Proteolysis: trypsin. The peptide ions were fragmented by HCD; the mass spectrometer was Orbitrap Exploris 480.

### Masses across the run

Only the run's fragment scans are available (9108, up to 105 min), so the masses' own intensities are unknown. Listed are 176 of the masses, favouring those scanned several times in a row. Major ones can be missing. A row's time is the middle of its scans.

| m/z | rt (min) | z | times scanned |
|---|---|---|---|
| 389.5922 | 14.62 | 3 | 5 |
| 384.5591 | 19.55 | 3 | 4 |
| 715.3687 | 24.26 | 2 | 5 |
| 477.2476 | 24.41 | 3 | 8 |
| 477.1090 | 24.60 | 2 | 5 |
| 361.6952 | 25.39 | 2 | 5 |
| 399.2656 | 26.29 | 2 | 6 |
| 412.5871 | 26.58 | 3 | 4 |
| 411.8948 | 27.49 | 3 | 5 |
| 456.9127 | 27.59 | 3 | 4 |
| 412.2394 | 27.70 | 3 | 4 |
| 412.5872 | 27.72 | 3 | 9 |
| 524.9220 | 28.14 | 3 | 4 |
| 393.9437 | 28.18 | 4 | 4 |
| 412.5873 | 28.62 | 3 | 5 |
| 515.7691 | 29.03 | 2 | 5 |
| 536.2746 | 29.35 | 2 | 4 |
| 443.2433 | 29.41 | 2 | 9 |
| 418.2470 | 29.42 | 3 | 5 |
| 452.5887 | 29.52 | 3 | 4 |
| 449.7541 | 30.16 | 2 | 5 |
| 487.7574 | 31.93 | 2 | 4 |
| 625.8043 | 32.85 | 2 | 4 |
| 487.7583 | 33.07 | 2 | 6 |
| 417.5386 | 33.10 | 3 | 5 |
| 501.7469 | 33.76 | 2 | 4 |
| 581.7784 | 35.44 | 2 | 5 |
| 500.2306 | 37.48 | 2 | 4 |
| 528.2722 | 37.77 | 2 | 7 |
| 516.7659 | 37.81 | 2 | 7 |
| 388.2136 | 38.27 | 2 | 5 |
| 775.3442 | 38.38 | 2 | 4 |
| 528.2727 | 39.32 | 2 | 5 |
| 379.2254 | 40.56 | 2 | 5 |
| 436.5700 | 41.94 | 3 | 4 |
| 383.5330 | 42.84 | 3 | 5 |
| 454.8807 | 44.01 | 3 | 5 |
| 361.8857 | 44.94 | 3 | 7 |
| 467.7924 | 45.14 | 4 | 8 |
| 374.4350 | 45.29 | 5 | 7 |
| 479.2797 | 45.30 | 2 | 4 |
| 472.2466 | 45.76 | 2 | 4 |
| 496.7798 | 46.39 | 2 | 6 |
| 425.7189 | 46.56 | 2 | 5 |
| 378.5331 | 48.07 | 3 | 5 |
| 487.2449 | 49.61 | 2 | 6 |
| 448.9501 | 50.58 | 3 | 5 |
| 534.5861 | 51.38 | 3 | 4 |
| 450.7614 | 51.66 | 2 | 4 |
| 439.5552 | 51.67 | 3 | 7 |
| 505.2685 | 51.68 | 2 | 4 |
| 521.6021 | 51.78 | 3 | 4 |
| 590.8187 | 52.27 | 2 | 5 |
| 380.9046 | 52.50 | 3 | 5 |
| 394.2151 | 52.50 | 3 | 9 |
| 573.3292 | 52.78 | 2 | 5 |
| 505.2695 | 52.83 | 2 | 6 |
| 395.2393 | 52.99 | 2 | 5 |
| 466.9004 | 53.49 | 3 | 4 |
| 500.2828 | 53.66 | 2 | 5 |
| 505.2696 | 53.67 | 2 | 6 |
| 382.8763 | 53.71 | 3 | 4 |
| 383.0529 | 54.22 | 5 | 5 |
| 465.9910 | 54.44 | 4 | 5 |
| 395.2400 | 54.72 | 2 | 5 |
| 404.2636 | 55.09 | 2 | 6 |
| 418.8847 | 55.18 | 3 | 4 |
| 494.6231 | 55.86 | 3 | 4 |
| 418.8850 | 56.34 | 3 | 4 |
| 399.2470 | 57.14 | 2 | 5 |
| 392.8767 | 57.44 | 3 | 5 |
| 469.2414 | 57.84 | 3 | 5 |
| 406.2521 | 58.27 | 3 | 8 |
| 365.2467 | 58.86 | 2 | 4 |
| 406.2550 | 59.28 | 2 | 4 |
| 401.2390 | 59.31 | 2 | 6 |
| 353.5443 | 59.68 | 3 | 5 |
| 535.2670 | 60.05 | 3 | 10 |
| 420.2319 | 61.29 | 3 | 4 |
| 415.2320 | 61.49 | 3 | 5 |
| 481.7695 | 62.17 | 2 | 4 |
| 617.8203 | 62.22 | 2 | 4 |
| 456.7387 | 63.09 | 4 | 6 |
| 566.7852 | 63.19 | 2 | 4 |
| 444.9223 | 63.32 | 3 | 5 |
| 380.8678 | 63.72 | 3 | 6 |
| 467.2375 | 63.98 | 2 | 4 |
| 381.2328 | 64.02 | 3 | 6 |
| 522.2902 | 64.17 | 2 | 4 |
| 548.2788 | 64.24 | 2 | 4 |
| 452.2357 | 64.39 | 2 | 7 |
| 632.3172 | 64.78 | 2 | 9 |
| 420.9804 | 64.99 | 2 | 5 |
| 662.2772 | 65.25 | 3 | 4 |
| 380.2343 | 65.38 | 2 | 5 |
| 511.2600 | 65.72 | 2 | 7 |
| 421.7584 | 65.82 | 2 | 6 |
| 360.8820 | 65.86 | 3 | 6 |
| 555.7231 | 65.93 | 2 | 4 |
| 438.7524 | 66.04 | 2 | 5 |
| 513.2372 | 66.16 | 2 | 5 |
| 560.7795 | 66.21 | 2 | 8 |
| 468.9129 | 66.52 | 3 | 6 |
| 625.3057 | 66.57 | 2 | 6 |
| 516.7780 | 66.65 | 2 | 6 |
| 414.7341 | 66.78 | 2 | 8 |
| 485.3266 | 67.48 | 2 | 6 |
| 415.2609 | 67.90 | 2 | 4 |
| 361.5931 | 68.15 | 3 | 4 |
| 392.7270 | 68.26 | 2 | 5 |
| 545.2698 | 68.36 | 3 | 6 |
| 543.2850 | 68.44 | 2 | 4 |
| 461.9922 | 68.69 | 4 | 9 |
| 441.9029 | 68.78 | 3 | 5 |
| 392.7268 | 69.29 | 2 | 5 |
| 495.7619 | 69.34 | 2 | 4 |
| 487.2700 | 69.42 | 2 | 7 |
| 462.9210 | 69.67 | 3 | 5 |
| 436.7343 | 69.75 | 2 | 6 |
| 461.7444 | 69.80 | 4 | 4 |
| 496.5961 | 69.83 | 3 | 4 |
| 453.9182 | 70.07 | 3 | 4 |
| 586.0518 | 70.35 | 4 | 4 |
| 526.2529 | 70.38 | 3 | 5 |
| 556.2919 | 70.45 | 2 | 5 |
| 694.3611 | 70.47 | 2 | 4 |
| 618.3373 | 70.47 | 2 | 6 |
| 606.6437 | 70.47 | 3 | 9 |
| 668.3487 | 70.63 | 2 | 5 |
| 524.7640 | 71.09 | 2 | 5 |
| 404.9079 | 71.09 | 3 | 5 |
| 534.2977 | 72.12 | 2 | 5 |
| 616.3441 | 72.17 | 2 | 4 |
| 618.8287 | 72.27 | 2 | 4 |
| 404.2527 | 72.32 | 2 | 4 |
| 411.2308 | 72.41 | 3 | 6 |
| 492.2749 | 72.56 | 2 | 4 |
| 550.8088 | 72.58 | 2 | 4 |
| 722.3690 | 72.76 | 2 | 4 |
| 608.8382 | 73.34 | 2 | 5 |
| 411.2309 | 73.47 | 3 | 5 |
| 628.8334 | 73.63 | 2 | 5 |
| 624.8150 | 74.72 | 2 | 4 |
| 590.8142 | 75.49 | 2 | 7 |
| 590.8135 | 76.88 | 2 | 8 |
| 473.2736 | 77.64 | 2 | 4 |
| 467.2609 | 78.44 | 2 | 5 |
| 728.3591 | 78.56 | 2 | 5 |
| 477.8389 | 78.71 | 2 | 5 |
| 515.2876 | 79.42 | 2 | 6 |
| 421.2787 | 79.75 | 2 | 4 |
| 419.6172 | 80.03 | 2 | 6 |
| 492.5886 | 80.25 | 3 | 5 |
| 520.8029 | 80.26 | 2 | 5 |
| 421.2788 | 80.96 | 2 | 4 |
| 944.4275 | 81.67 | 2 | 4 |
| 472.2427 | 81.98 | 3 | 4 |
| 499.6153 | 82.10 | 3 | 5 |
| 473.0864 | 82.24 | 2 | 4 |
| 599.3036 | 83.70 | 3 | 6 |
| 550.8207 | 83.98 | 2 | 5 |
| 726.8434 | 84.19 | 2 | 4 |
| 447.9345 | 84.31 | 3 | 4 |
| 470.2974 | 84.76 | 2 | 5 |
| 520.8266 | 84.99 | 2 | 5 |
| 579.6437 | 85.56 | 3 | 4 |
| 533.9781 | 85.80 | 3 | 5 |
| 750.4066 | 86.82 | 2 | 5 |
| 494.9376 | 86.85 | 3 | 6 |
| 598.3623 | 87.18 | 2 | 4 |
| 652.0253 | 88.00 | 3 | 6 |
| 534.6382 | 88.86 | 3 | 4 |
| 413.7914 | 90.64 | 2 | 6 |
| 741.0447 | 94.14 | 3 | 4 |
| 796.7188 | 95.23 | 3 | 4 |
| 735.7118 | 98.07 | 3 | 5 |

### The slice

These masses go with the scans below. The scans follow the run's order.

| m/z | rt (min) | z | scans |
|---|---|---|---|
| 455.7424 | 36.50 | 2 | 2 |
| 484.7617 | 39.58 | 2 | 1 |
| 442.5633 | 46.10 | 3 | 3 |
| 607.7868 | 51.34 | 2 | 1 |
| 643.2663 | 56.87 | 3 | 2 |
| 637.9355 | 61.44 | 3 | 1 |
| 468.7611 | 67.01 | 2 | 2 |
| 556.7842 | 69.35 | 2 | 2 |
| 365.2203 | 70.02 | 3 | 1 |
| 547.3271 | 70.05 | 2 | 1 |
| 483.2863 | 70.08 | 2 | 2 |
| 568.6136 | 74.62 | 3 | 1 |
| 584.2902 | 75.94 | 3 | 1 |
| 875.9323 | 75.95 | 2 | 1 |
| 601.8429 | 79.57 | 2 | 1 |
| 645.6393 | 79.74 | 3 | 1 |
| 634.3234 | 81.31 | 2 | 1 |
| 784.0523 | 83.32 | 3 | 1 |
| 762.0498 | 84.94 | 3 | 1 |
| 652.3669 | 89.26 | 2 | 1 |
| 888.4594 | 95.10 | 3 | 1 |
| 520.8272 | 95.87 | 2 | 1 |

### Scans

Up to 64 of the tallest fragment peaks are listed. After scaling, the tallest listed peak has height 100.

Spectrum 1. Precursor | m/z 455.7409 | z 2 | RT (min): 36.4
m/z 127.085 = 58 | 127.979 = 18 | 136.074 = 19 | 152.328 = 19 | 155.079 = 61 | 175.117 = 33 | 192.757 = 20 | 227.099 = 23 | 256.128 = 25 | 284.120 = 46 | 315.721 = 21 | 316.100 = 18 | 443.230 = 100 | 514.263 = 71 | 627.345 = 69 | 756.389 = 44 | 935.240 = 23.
Ions assigned: y1 (175.117) | y4 (443.230) | y5 (514.263) | y6 (627.345) | y7 (756.389) | b2 (155.079) | b3 (284.120) | a2 (127.085) | a3 (256.128) | int PE (227.099)
Candidate peptides:
1. GPELAPNGR 99%

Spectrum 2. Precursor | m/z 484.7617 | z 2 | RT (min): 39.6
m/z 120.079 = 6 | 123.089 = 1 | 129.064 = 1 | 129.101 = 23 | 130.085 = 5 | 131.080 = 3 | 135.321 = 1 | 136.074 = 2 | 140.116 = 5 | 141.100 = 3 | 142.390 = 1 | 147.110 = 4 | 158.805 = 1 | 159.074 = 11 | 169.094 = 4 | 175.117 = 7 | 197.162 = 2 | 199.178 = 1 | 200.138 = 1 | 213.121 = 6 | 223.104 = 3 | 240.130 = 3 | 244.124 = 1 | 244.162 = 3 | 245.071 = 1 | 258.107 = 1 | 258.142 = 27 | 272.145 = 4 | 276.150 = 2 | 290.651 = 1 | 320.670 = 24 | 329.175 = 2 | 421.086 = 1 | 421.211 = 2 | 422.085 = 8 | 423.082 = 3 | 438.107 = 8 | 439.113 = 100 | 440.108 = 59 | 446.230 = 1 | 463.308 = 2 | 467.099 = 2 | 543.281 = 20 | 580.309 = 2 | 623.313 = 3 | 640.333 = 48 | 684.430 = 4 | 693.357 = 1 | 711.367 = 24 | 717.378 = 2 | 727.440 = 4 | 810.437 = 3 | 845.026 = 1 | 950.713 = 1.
Ions assigned: y1 (175.117) | y4 (446.230) | y5 (543.281) | y5(2+) (272.145) | y6 (640.333) | y6(2+) (320.670) | y7 (711.367) | y8 (810.437) | b2 (159.074) | b3 (258.142) | b4 (329.175) | y6-17 (623.313) | y7-18 (693.357) | b3-18 (240.130) | a2 (131.080)
Candidate peptides:
1. TGVAPPAAER 99%

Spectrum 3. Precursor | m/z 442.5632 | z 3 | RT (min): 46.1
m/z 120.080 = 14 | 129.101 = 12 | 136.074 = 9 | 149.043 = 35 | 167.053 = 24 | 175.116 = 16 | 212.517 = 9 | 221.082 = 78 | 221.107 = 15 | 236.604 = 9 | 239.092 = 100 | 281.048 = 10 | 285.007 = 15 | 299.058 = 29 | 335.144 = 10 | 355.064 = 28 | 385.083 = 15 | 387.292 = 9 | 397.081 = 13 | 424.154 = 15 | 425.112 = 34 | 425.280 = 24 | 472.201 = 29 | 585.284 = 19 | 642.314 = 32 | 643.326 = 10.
Ions assigned: y1 (175.116) | y2 (335.144) | y3 (472.201) | y3(2+) (236.604) | y4 (585.284) | b5 (642.314)
Candidate peptides:
1. NRELEVIHC[Carbamidomethyl]R 99%

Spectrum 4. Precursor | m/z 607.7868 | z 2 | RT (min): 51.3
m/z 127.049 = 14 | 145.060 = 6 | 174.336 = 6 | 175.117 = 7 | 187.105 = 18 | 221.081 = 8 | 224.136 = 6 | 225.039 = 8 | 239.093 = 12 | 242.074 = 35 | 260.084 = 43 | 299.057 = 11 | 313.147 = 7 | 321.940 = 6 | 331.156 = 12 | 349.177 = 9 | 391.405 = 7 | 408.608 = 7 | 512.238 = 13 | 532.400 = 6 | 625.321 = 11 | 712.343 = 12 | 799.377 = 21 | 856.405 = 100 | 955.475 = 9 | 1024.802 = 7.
Ions assigned: y1 (175.117) | y3 (349.177) | y4 (512.238) | y5 (625.321) | y6 (712.343) | y7 (799.377) | y8 (856.405) | y9 (955.475) | b2 (145.060) | b3 (260.084) | b2-18 (127.049) | b3-18 (242.074) | int VGSS (331.156)
Candidate peptides:
1. GSDVGSSLYSSR 99%

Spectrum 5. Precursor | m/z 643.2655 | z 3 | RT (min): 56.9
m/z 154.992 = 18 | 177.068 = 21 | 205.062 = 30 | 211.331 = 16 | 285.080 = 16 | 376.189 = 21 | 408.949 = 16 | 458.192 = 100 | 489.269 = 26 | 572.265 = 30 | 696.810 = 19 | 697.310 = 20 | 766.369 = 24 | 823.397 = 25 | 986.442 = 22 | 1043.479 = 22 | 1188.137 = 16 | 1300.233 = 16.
Ions assigned: y4 (376.189) | y5 (489.269) | y8 (766.369) | y9 (823.397) | y11 (1043.479) | y14(2+) (696.810) | b2 (205.062) | a2 (177.068) | y14(2+) iso1 (697.310)
Candidate peptides:
1. M[Oxidation]GSEDPDHGYGGGYLSGGR 80%
2. M[Oxidation]GSEDPDHGYGGGYISGGR 10%

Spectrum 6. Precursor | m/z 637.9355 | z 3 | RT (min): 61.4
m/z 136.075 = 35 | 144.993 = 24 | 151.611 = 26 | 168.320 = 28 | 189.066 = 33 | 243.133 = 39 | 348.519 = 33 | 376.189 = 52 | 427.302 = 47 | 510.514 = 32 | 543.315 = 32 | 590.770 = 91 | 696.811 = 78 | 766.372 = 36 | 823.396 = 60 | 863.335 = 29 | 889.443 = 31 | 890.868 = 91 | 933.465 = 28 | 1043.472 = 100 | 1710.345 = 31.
Ions assigned: y4 (376.189) | y8 (766.372) | y9 (823.396) | y11 (1043.472) | y12(2+) (590.770) | y14(2+) (696.811) | y18(2+) (890.868) | b2 (189.066) | imm(Y) (136.075)
Candidate peptides:
1. MGSEDPDHGYGGGYLSGGR 80%
2. MGSEDPDHGYGGGYISGGR 10%

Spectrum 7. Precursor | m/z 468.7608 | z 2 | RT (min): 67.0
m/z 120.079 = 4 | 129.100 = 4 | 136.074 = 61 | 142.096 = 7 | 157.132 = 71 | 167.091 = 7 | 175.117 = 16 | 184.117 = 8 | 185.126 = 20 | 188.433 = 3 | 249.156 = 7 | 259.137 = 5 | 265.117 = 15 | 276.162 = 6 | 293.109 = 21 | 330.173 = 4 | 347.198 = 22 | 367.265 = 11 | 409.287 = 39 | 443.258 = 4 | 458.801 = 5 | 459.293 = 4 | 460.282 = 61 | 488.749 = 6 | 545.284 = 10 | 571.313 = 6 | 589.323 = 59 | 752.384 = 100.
Ions assigned: y1 (175.117) | y2 (276.162) | y3 (347.198) | y4 (460.282) | y5 (589.323) | y6 (752.384) | b2 (185.126) | y2-17 (259.137) | y3-17 (330.173) | y4-17 (443.258) | y5-18 (571.313) | a2 (157.132) | int YE-28 (265.117) | int YE (293.109) | imm(Y) (136.074)
Candidate peptides:
1. ALYEIATR 99%

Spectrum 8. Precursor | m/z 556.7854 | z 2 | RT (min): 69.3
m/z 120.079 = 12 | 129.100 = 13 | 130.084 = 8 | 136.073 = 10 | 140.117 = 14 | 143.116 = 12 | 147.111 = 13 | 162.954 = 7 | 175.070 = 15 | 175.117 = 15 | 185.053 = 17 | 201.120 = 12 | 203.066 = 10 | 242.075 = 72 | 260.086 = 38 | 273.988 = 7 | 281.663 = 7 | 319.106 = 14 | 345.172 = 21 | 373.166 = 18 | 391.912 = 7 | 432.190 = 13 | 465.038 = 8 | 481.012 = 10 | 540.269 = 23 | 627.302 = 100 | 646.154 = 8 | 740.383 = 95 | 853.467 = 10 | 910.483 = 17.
Ions assigned: y1 (175.117) | y4 (540.269) | y5 (627.302) | y6 (740.383) | y7 (853.467) | y8 (910.483) | b2 (203.066) | b3 (260.086) | b4 (373.166) | b2-18 (185.053) | b3-18 (242.075) | a2 (175.070) | a4 (345.172) | int IS (201.120) | imm(Y) (136.073)
Candidate peptides:
1. DSGLISYTTR 99%

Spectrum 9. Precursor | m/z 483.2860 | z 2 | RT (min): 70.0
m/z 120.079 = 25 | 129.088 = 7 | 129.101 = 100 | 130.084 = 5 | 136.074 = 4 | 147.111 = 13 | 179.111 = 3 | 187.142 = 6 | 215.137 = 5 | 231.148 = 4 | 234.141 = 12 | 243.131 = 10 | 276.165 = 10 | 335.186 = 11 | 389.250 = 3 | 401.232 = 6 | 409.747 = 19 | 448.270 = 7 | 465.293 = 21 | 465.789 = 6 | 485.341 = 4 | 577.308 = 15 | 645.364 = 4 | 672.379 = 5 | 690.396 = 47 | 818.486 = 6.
Ions assigned: y1 (147.111) | y2 (234.141) | y3 (335.186) | y4 (448.270) | y5 (577.308) | y6 (690.396) | y7 (818.486) | y7(2+) (409.747) | b2 (276.165) | b3 (389.250) | y1-18 (129.101) | y1-17 (130.084) | y6-18 (672.379) | y7-17(2+) (401.232) | int LT-28 (187.142) | int LT (215.137) | int IE (243.131) | imm(F) (120.079)
Candidate peptides:
1. FKIELTSK 99%

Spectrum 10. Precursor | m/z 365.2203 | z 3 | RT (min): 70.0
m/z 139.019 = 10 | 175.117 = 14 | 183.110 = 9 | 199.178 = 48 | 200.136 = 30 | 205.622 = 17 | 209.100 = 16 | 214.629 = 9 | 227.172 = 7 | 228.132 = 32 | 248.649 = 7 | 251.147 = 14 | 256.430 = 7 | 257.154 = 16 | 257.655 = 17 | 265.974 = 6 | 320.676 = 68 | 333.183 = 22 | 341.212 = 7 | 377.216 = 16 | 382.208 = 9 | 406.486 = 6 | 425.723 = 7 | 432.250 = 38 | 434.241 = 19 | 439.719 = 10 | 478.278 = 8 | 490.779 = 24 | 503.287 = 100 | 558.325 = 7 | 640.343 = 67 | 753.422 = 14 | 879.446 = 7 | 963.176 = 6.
Ions assigned: y1 (175.117) | y3 (333.183) | y4 (432.250) | y5 (503.287) | y6 (640.343) | y6(2+) (320.676) | y7 (753.422) | y7(2+) (377.216) | y8(2+) (434.241) | y9(2+) (490.779) | b2 (227.172) | b3 (341.212) | y8-17(2+) (425.723) | a2 (199.178) | int LN-28 (200.136) | int HA (209.100) | int LN (228.132) | int LH (251.147)
Candidate peptides:
1. LLNLHAVASR 99%

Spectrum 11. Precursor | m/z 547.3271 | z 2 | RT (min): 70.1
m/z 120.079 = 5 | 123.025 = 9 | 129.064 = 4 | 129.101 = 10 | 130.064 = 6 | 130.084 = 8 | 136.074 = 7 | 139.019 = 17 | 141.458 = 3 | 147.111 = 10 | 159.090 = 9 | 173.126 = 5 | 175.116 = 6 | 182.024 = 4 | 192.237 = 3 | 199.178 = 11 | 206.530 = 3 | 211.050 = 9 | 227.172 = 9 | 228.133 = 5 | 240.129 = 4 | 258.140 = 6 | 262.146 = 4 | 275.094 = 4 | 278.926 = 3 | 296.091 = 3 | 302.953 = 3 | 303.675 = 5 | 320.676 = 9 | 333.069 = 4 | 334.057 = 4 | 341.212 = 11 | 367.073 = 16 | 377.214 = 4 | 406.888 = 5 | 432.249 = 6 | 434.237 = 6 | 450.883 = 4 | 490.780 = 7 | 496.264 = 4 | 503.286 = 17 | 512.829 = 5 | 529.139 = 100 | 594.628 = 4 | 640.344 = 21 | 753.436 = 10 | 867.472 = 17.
Same neutral mass as scan 10, in a different charge state and at about the same time. Recurring here: that scan's y4, y5, y6, y6(2+), y7, y7(2+), y8(2+) and y9(2+).
Ions assigned: y1 (175.116) | y2 (262.146) | y4 (432.249) | y5 (503.286) | y6 (640.344) | y6(2+) (320.676) | y7 (753.436) | y7(2+) (377.214) | y8 (867.472) | y8(2+) (434.237) | y9(2+) (490.780) | b2 (227.172) | b3 (341.212) | a2 (199.178) | int VAS-18 (240.129) | int VAS (258.140)
Candidate peptides:
1. LLNLHAVASR 99%

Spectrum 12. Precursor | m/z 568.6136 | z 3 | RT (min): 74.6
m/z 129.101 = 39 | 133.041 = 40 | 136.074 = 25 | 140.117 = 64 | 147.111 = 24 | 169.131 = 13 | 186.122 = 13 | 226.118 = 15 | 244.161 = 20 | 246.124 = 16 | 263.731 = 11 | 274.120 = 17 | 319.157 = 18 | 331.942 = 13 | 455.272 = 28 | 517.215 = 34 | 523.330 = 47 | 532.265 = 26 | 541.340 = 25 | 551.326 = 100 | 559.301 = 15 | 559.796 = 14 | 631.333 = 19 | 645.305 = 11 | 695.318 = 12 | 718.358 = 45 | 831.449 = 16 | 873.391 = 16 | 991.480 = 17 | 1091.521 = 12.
Ions assigned: y1 (147.111) | y3 (319.157) | y5 (532.265) | y6 (631.333) | y7 (718.358) | y8 (831.449) | y9 (991.480) | b5 (517.215) | y1-18 (129.101) | y2-18 (186.122) | b2-18 (226.118) | b7-18 (695.318) | imm(C(cam)) (133.041)
Candidate peptides:
1. DKGSEPVC[Carbamidomethyl]LSVNVDGK 90%

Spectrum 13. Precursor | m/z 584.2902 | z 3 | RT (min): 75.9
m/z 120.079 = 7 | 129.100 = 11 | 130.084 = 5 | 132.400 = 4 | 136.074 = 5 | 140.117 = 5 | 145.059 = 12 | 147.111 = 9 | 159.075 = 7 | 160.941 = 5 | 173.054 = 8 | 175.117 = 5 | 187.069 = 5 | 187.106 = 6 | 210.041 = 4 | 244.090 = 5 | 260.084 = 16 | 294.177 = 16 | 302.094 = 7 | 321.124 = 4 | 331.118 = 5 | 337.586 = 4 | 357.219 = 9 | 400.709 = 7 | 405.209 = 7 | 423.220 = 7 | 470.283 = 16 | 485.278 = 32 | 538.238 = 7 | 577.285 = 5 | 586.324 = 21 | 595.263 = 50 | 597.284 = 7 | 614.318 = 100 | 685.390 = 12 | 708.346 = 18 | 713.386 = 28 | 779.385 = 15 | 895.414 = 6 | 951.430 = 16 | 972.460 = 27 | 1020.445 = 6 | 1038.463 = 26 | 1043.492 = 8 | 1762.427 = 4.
Ions assigned: y1 (147.111) | y2 (294.177) | y3 (423.220) | y4 (538.238) | y5 (595.263) | y6 (708.346) | y7 (779.385) | y9 (951.430) | y10 (1038.463) | b3 (357.219) | b4 (485.278) | b5 (614.318) | b6 (713.386) | b7(2+) (400.709) | b9 (972.460) | b10 (1043.492) | y1-18 (129.100) | y1-17 (130.084) | y3-18 (405.209) | y10-18 (1020.445) | b5-17 (597.284) | a5 (586.324) | a6 (685.390) | int SG (145.059) | int DA-28 (159.075) | int GD (173.054) | int DA (187.069) | int VS (187.106) | int GDA (244.090) | int SGD (260.084) | int GDE (302.094) | int SGDA (331.118) | imm(F) (120.079)
Candidate peptides:
1. RISQEVSGDALGDEFK 99%

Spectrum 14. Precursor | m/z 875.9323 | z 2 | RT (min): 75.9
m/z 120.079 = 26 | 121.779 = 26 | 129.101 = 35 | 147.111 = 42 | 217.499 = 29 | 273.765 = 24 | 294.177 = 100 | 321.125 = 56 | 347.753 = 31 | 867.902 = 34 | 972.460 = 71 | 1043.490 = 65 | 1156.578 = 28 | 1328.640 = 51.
The same neutral mass as scan 13, at another charge and at about the same time. The peaks in common include that scan's b9, b10, y1 and y2.
Ions assigned: y1 (147.111) | y2 (294.177) | b9 (972.460) | b10 (1043.490) | b11 (1156.578) | b13 (1328.640) | y1-18 (129.101) | imm(F) (120.079)
Candidate peptides:
1. RISQEVSGDALGDEFK 90%

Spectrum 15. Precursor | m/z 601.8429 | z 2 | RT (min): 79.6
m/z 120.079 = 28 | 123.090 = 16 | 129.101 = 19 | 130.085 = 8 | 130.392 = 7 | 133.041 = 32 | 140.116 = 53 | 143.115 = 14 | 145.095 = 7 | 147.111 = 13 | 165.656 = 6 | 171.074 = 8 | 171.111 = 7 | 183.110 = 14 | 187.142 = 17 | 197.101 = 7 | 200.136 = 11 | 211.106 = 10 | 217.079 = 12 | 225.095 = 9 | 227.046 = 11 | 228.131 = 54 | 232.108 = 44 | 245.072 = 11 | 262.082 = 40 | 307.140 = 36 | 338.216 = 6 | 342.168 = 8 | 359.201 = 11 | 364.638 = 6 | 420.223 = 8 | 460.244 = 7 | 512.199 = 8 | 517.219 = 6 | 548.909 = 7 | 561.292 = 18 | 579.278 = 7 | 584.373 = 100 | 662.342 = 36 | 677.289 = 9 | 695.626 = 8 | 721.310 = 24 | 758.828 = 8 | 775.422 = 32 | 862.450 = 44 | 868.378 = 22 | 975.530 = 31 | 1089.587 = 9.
Ions assigned: y3 (359.201) | y4 (460.244) | y5 (561.292) | y6 (662.342) | y7 (775.422) | y8 (862.450) | y9 (975.530) | y10 (1089.587) | b2 (228.131) | y3-17 (342.168) | b2-17 (211.106) | a2 (200.136)
Candidate peptides:
1. INLSLTTTPSR 99%

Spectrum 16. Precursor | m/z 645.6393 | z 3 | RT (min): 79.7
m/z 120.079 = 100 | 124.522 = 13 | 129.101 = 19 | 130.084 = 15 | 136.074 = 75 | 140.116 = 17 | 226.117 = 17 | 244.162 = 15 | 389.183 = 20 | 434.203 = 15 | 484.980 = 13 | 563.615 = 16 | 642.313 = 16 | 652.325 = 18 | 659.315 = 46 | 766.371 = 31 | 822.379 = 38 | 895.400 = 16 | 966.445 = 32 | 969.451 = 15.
Ions assigned: y5 (652.325) | y6 (766.371) | y7 (895.400) | y8 (966.445) | b3 (434.203) | b5 (659.315) | b6 (822.379) | b7 (969.451) | y1-18 (129.101) | y1-17 (130.084) | int PQ (226.117) | imm(F) (120.079) | imm(Y) (136.074)
Candidate peptides:
1. NYRPQYFAENFEQTK 90%

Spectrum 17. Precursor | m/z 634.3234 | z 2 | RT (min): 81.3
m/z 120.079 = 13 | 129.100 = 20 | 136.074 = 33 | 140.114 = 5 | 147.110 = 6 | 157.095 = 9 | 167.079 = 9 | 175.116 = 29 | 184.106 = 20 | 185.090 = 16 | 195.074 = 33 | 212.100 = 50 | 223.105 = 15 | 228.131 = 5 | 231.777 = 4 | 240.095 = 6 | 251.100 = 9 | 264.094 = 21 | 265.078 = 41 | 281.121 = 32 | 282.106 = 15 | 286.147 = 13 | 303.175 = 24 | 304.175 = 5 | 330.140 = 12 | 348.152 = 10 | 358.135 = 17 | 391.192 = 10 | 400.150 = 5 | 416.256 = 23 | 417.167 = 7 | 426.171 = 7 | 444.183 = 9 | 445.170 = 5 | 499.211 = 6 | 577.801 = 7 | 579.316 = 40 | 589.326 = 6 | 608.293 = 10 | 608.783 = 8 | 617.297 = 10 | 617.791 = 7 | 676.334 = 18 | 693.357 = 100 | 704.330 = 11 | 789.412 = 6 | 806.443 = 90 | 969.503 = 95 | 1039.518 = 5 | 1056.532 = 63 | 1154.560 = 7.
Ions assigned: y1 (175.116) | y2 (303.175) | y3 (416.256) | y4 (579.316) | y5 (693.357) | y6 (806.443) | y7 (969.503) | y8 (1056.532) | b2 (212.100) | y2-17 (286.147) | y5-17 (676.334) | y6-17 (789.412) | b2-17 (195.074) | b3-18 (281.121) | b3-17 (282.106) | b4-18 (444.183) | b4-17 (445.170) | a2 (184.106) | int PS-28 (157.095) | int PS-18 (167.079) | int PS (185.090) | int SY-28 (223.105) | int IN (228.131) | int SY (251.100) | int PSY-18 (330.140) | int PSY (348.152) | int YIN (391.192) | imm(Y) (136.074)
Candidate peptides:
1. NPSYINYIQR 99%

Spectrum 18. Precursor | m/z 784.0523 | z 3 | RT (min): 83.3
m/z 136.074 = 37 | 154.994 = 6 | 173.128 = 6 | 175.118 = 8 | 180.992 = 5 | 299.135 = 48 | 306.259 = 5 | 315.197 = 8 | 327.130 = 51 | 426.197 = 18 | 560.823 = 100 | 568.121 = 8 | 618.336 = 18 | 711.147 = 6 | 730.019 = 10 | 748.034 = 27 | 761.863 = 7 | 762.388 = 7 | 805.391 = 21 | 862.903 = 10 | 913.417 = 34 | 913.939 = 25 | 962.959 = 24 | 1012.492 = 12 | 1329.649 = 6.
Ions assigned: y1 (175.118) | y10(2+) (560.823) | y11(2+) (618.336) | y15(2+) (805.391) | y16(2+) (862.903) | y17(2+) (913.417) | y18(2+) (962.959) | y19(2+) (1012.492) | b2 (327.130) | b3 (426.197) | a2 (299.135) | imm(Y) (136.074)
Candidate peptides:
1. YYVVTDSGDDDPINPRPGTLR 90%

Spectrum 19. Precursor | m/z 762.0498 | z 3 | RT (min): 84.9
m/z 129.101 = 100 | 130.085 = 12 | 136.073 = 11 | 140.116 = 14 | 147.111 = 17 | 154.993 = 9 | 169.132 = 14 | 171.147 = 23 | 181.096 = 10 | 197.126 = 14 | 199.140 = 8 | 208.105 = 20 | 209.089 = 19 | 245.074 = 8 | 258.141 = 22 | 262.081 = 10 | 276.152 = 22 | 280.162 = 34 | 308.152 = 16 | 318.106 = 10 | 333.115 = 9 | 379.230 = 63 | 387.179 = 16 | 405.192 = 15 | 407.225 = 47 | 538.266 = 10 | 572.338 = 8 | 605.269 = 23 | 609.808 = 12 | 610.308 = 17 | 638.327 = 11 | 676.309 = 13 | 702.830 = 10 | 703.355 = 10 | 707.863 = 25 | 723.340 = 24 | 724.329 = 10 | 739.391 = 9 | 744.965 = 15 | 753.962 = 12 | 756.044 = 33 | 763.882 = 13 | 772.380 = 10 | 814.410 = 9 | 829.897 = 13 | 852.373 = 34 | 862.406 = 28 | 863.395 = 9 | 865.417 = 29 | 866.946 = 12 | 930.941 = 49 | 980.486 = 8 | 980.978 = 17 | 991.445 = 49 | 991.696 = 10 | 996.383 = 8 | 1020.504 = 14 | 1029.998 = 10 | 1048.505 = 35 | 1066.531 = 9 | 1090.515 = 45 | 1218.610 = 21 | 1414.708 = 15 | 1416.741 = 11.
Ions assigned: y1 (147.111) | y2 (276.152) | y3 (405.192) | y5 (605.269) | y6 (676.309) | y8 (862.406) | y9 (991.445) | y10 (1090.515) | y11 (1218.610) | y11(2+) (609.808) | y13 (1414.708) | y13(2+) (707.863) | y14(2+) (772.380) | y15(2+) (829.897) | y16(2+) (865.417) | y17(2+) (930.941) | y18(2+) (980.486) | y19(2+) (1029.998) | y1-18 (129.101) | y1-17 (130.085) | y2-18 (258.141) | y3-18 (387.179) | y14-17(2+) (763.882) | b2-18 (208.105) | b2-17 (209.089) | b3-17 (308.152) | b4-17 (407.225) | b5-17 (538.266) | b7-18 (723.340) | b7-17 (724.329) | b8-18 (852.373) | b10-18 (1048.505) | b12-18(2+) (638.327) | b13-17(2+) (703.355) | b17-18(2+) (866.946) | precursor-18(3+) (756.044) | int PV-28 (169.132) | int VV-28 (171.147) | int PV (197.126) | int VV (199.140) | int DE (245.074) | int MAD (318.106) | y11(2+) iso1 (610.308)
Candidate peptides:
1. QPVVMADEPVKVEVSAAEEEK 99%

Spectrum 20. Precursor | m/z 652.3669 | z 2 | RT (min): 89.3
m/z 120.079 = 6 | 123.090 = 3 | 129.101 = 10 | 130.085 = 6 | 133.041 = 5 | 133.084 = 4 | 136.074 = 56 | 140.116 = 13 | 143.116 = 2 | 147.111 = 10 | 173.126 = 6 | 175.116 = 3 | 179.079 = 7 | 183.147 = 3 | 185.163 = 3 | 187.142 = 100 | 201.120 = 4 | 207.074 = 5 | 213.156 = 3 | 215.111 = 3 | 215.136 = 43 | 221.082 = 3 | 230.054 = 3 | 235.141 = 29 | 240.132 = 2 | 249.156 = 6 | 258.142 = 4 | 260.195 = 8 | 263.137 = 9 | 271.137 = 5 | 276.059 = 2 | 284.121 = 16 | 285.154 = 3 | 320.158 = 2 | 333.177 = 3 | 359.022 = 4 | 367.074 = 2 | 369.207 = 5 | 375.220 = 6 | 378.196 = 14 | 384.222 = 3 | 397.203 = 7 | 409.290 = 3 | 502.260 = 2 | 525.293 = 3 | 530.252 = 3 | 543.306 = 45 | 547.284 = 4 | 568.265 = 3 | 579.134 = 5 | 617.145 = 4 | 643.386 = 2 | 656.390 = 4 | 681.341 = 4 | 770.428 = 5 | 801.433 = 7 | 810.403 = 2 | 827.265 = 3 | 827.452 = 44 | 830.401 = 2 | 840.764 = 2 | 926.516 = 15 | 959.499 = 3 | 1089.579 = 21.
Ions assigned: y1 (147.111) | y2 (260.195) | y3 (375.220) | y5 (543.306) | y6 (656.390) | y7 (770.428) | y8 (827.452) | y9 (926.516) | y10 (1089.579) | b2 (215.136) | b3 (378.196) | y1-18 (129.101) | y1-17 (130.085) | y5-18 (525.293) | a2 (187.142) | int YV-28 (235.141) | int YV (263.137) | int VGN (271.137) | int PAD (284.121) | int GNL (285.154) | int YVG (320.158) | int VGNL (384.222) | int LPAD (397.203) | imm(Y) (136.074)
Candidate peptides:
1. TIYVGNLPADIK 99%

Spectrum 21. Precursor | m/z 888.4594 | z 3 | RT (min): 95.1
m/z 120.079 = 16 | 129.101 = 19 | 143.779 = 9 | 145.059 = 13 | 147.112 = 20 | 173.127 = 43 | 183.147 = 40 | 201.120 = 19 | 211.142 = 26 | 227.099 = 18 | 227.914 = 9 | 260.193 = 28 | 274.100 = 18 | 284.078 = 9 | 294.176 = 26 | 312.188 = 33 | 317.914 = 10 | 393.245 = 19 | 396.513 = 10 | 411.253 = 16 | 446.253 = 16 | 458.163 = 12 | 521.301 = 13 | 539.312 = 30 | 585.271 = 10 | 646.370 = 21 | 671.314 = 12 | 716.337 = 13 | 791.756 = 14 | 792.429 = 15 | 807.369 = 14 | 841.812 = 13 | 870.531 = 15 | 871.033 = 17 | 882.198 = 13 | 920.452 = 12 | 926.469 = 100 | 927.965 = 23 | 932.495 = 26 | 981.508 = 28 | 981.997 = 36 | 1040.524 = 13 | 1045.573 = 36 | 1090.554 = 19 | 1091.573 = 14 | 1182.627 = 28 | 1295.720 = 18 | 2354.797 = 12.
Ions assigned: y1 (147.112) | y2 (260.193) | y4 (446.253) | y6 (646.370) | y9 (932.495) | y10 (1045.573) | y11 (1182.627) | y12 (1295.720) | y18(2+) (926.469) | y21(2+) (1090.554) | b2 (145.059) | b3 (274.100) | b6 (585.271) | y1-18 (129.101) | y19-18(2+) (981.508) | y19-17(2+) (981.997) | int TV-28 (173.127) | int PL-28 (183.147) | int TV (201.120) | int PL (211.142) | int EP (227.099) | int PLT-18 (294.176) | int PLT (312.188) | int PLTV (411.253) | int PGDGM (458.163) | int PLTVQ (539.312)
Candidate peptides:
1. SGEPLTVQPGDGMVLHLSQASLGELK 90%

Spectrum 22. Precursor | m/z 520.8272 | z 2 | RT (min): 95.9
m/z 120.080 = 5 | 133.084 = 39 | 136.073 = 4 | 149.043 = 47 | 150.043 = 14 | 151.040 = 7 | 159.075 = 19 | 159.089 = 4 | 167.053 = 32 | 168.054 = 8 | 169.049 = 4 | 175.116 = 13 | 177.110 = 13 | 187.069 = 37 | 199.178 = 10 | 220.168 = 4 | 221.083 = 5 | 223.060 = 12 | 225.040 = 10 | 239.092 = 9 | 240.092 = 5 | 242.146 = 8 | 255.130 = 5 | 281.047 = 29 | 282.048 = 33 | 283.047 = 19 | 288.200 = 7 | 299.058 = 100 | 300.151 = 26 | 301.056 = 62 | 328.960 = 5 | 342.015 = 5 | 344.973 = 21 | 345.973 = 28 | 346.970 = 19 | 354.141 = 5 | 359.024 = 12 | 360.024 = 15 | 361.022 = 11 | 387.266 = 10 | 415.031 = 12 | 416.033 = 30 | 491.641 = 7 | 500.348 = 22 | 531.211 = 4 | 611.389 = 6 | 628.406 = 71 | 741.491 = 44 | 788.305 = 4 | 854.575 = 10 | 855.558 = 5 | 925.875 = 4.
Ions assigned: y1 (175.116) | y2 (288.200) | y3 (387.266) | y4 (500.348) | y5 (628.406) | y6 (741.491) | y7 (854.575) | b2 (187.069) | b3 (300.151) | a2 (159.075)
Candidate peptides:
1. DALIQIVLR 99%

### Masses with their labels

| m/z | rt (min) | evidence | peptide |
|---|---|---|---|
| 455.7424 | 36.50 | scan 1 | GPELAPNGR |
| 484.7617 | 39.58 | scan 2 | TGVAPPAAER |
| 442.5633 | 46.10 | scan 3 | NRELEVIHC[Carbamidomethyl]R |
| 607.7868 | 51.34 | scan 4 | GSDVGSSLYSSR |
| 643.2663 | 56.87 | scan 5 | M[Oxidation]GSEDPDHGYGGGYLSGGR (I or L uncertain) |
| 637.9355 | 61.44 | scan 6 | MGSEDPDHGYGGGYLSGGR (I or L uncertain) |
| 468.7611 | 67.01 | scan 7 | ALYEIATR |
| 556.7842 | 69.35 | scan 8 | DSGLISYTTR |
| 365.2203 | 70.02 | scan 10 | LLNLHAVASR |
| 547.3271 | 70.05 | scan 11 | LLNLHAVASR |
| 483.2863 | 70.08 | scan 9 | FKIELTSK |
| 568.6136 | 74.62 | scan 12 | DKGSEPVC[Carbamidomethyl]LSVNVDGK |
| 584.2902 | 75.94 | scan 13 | RISQEVSGDALGDEFK |
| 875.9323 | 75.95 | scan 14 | RISQEVSGDALGDEFK |
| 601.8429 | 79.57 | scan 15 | INLSLTTTPSR |
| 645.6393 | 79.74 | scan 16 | NYRPQYFAENFEQTK |
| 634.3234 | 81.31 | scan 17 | NPSYINYIQR |
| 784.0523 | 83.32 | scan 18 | YYVVTDSGDDDPINPRPGTLR |
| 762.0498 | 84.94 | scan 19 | QPVVMADEPVKVEVSAAEEEK |
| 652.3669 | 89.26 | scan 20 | TIYVGNLPADIK |
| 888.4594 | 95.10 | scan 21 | SGEPLTVQPGDGMVLHLSQASLGELK |
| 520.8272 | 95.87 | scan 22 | DALIQIVLR |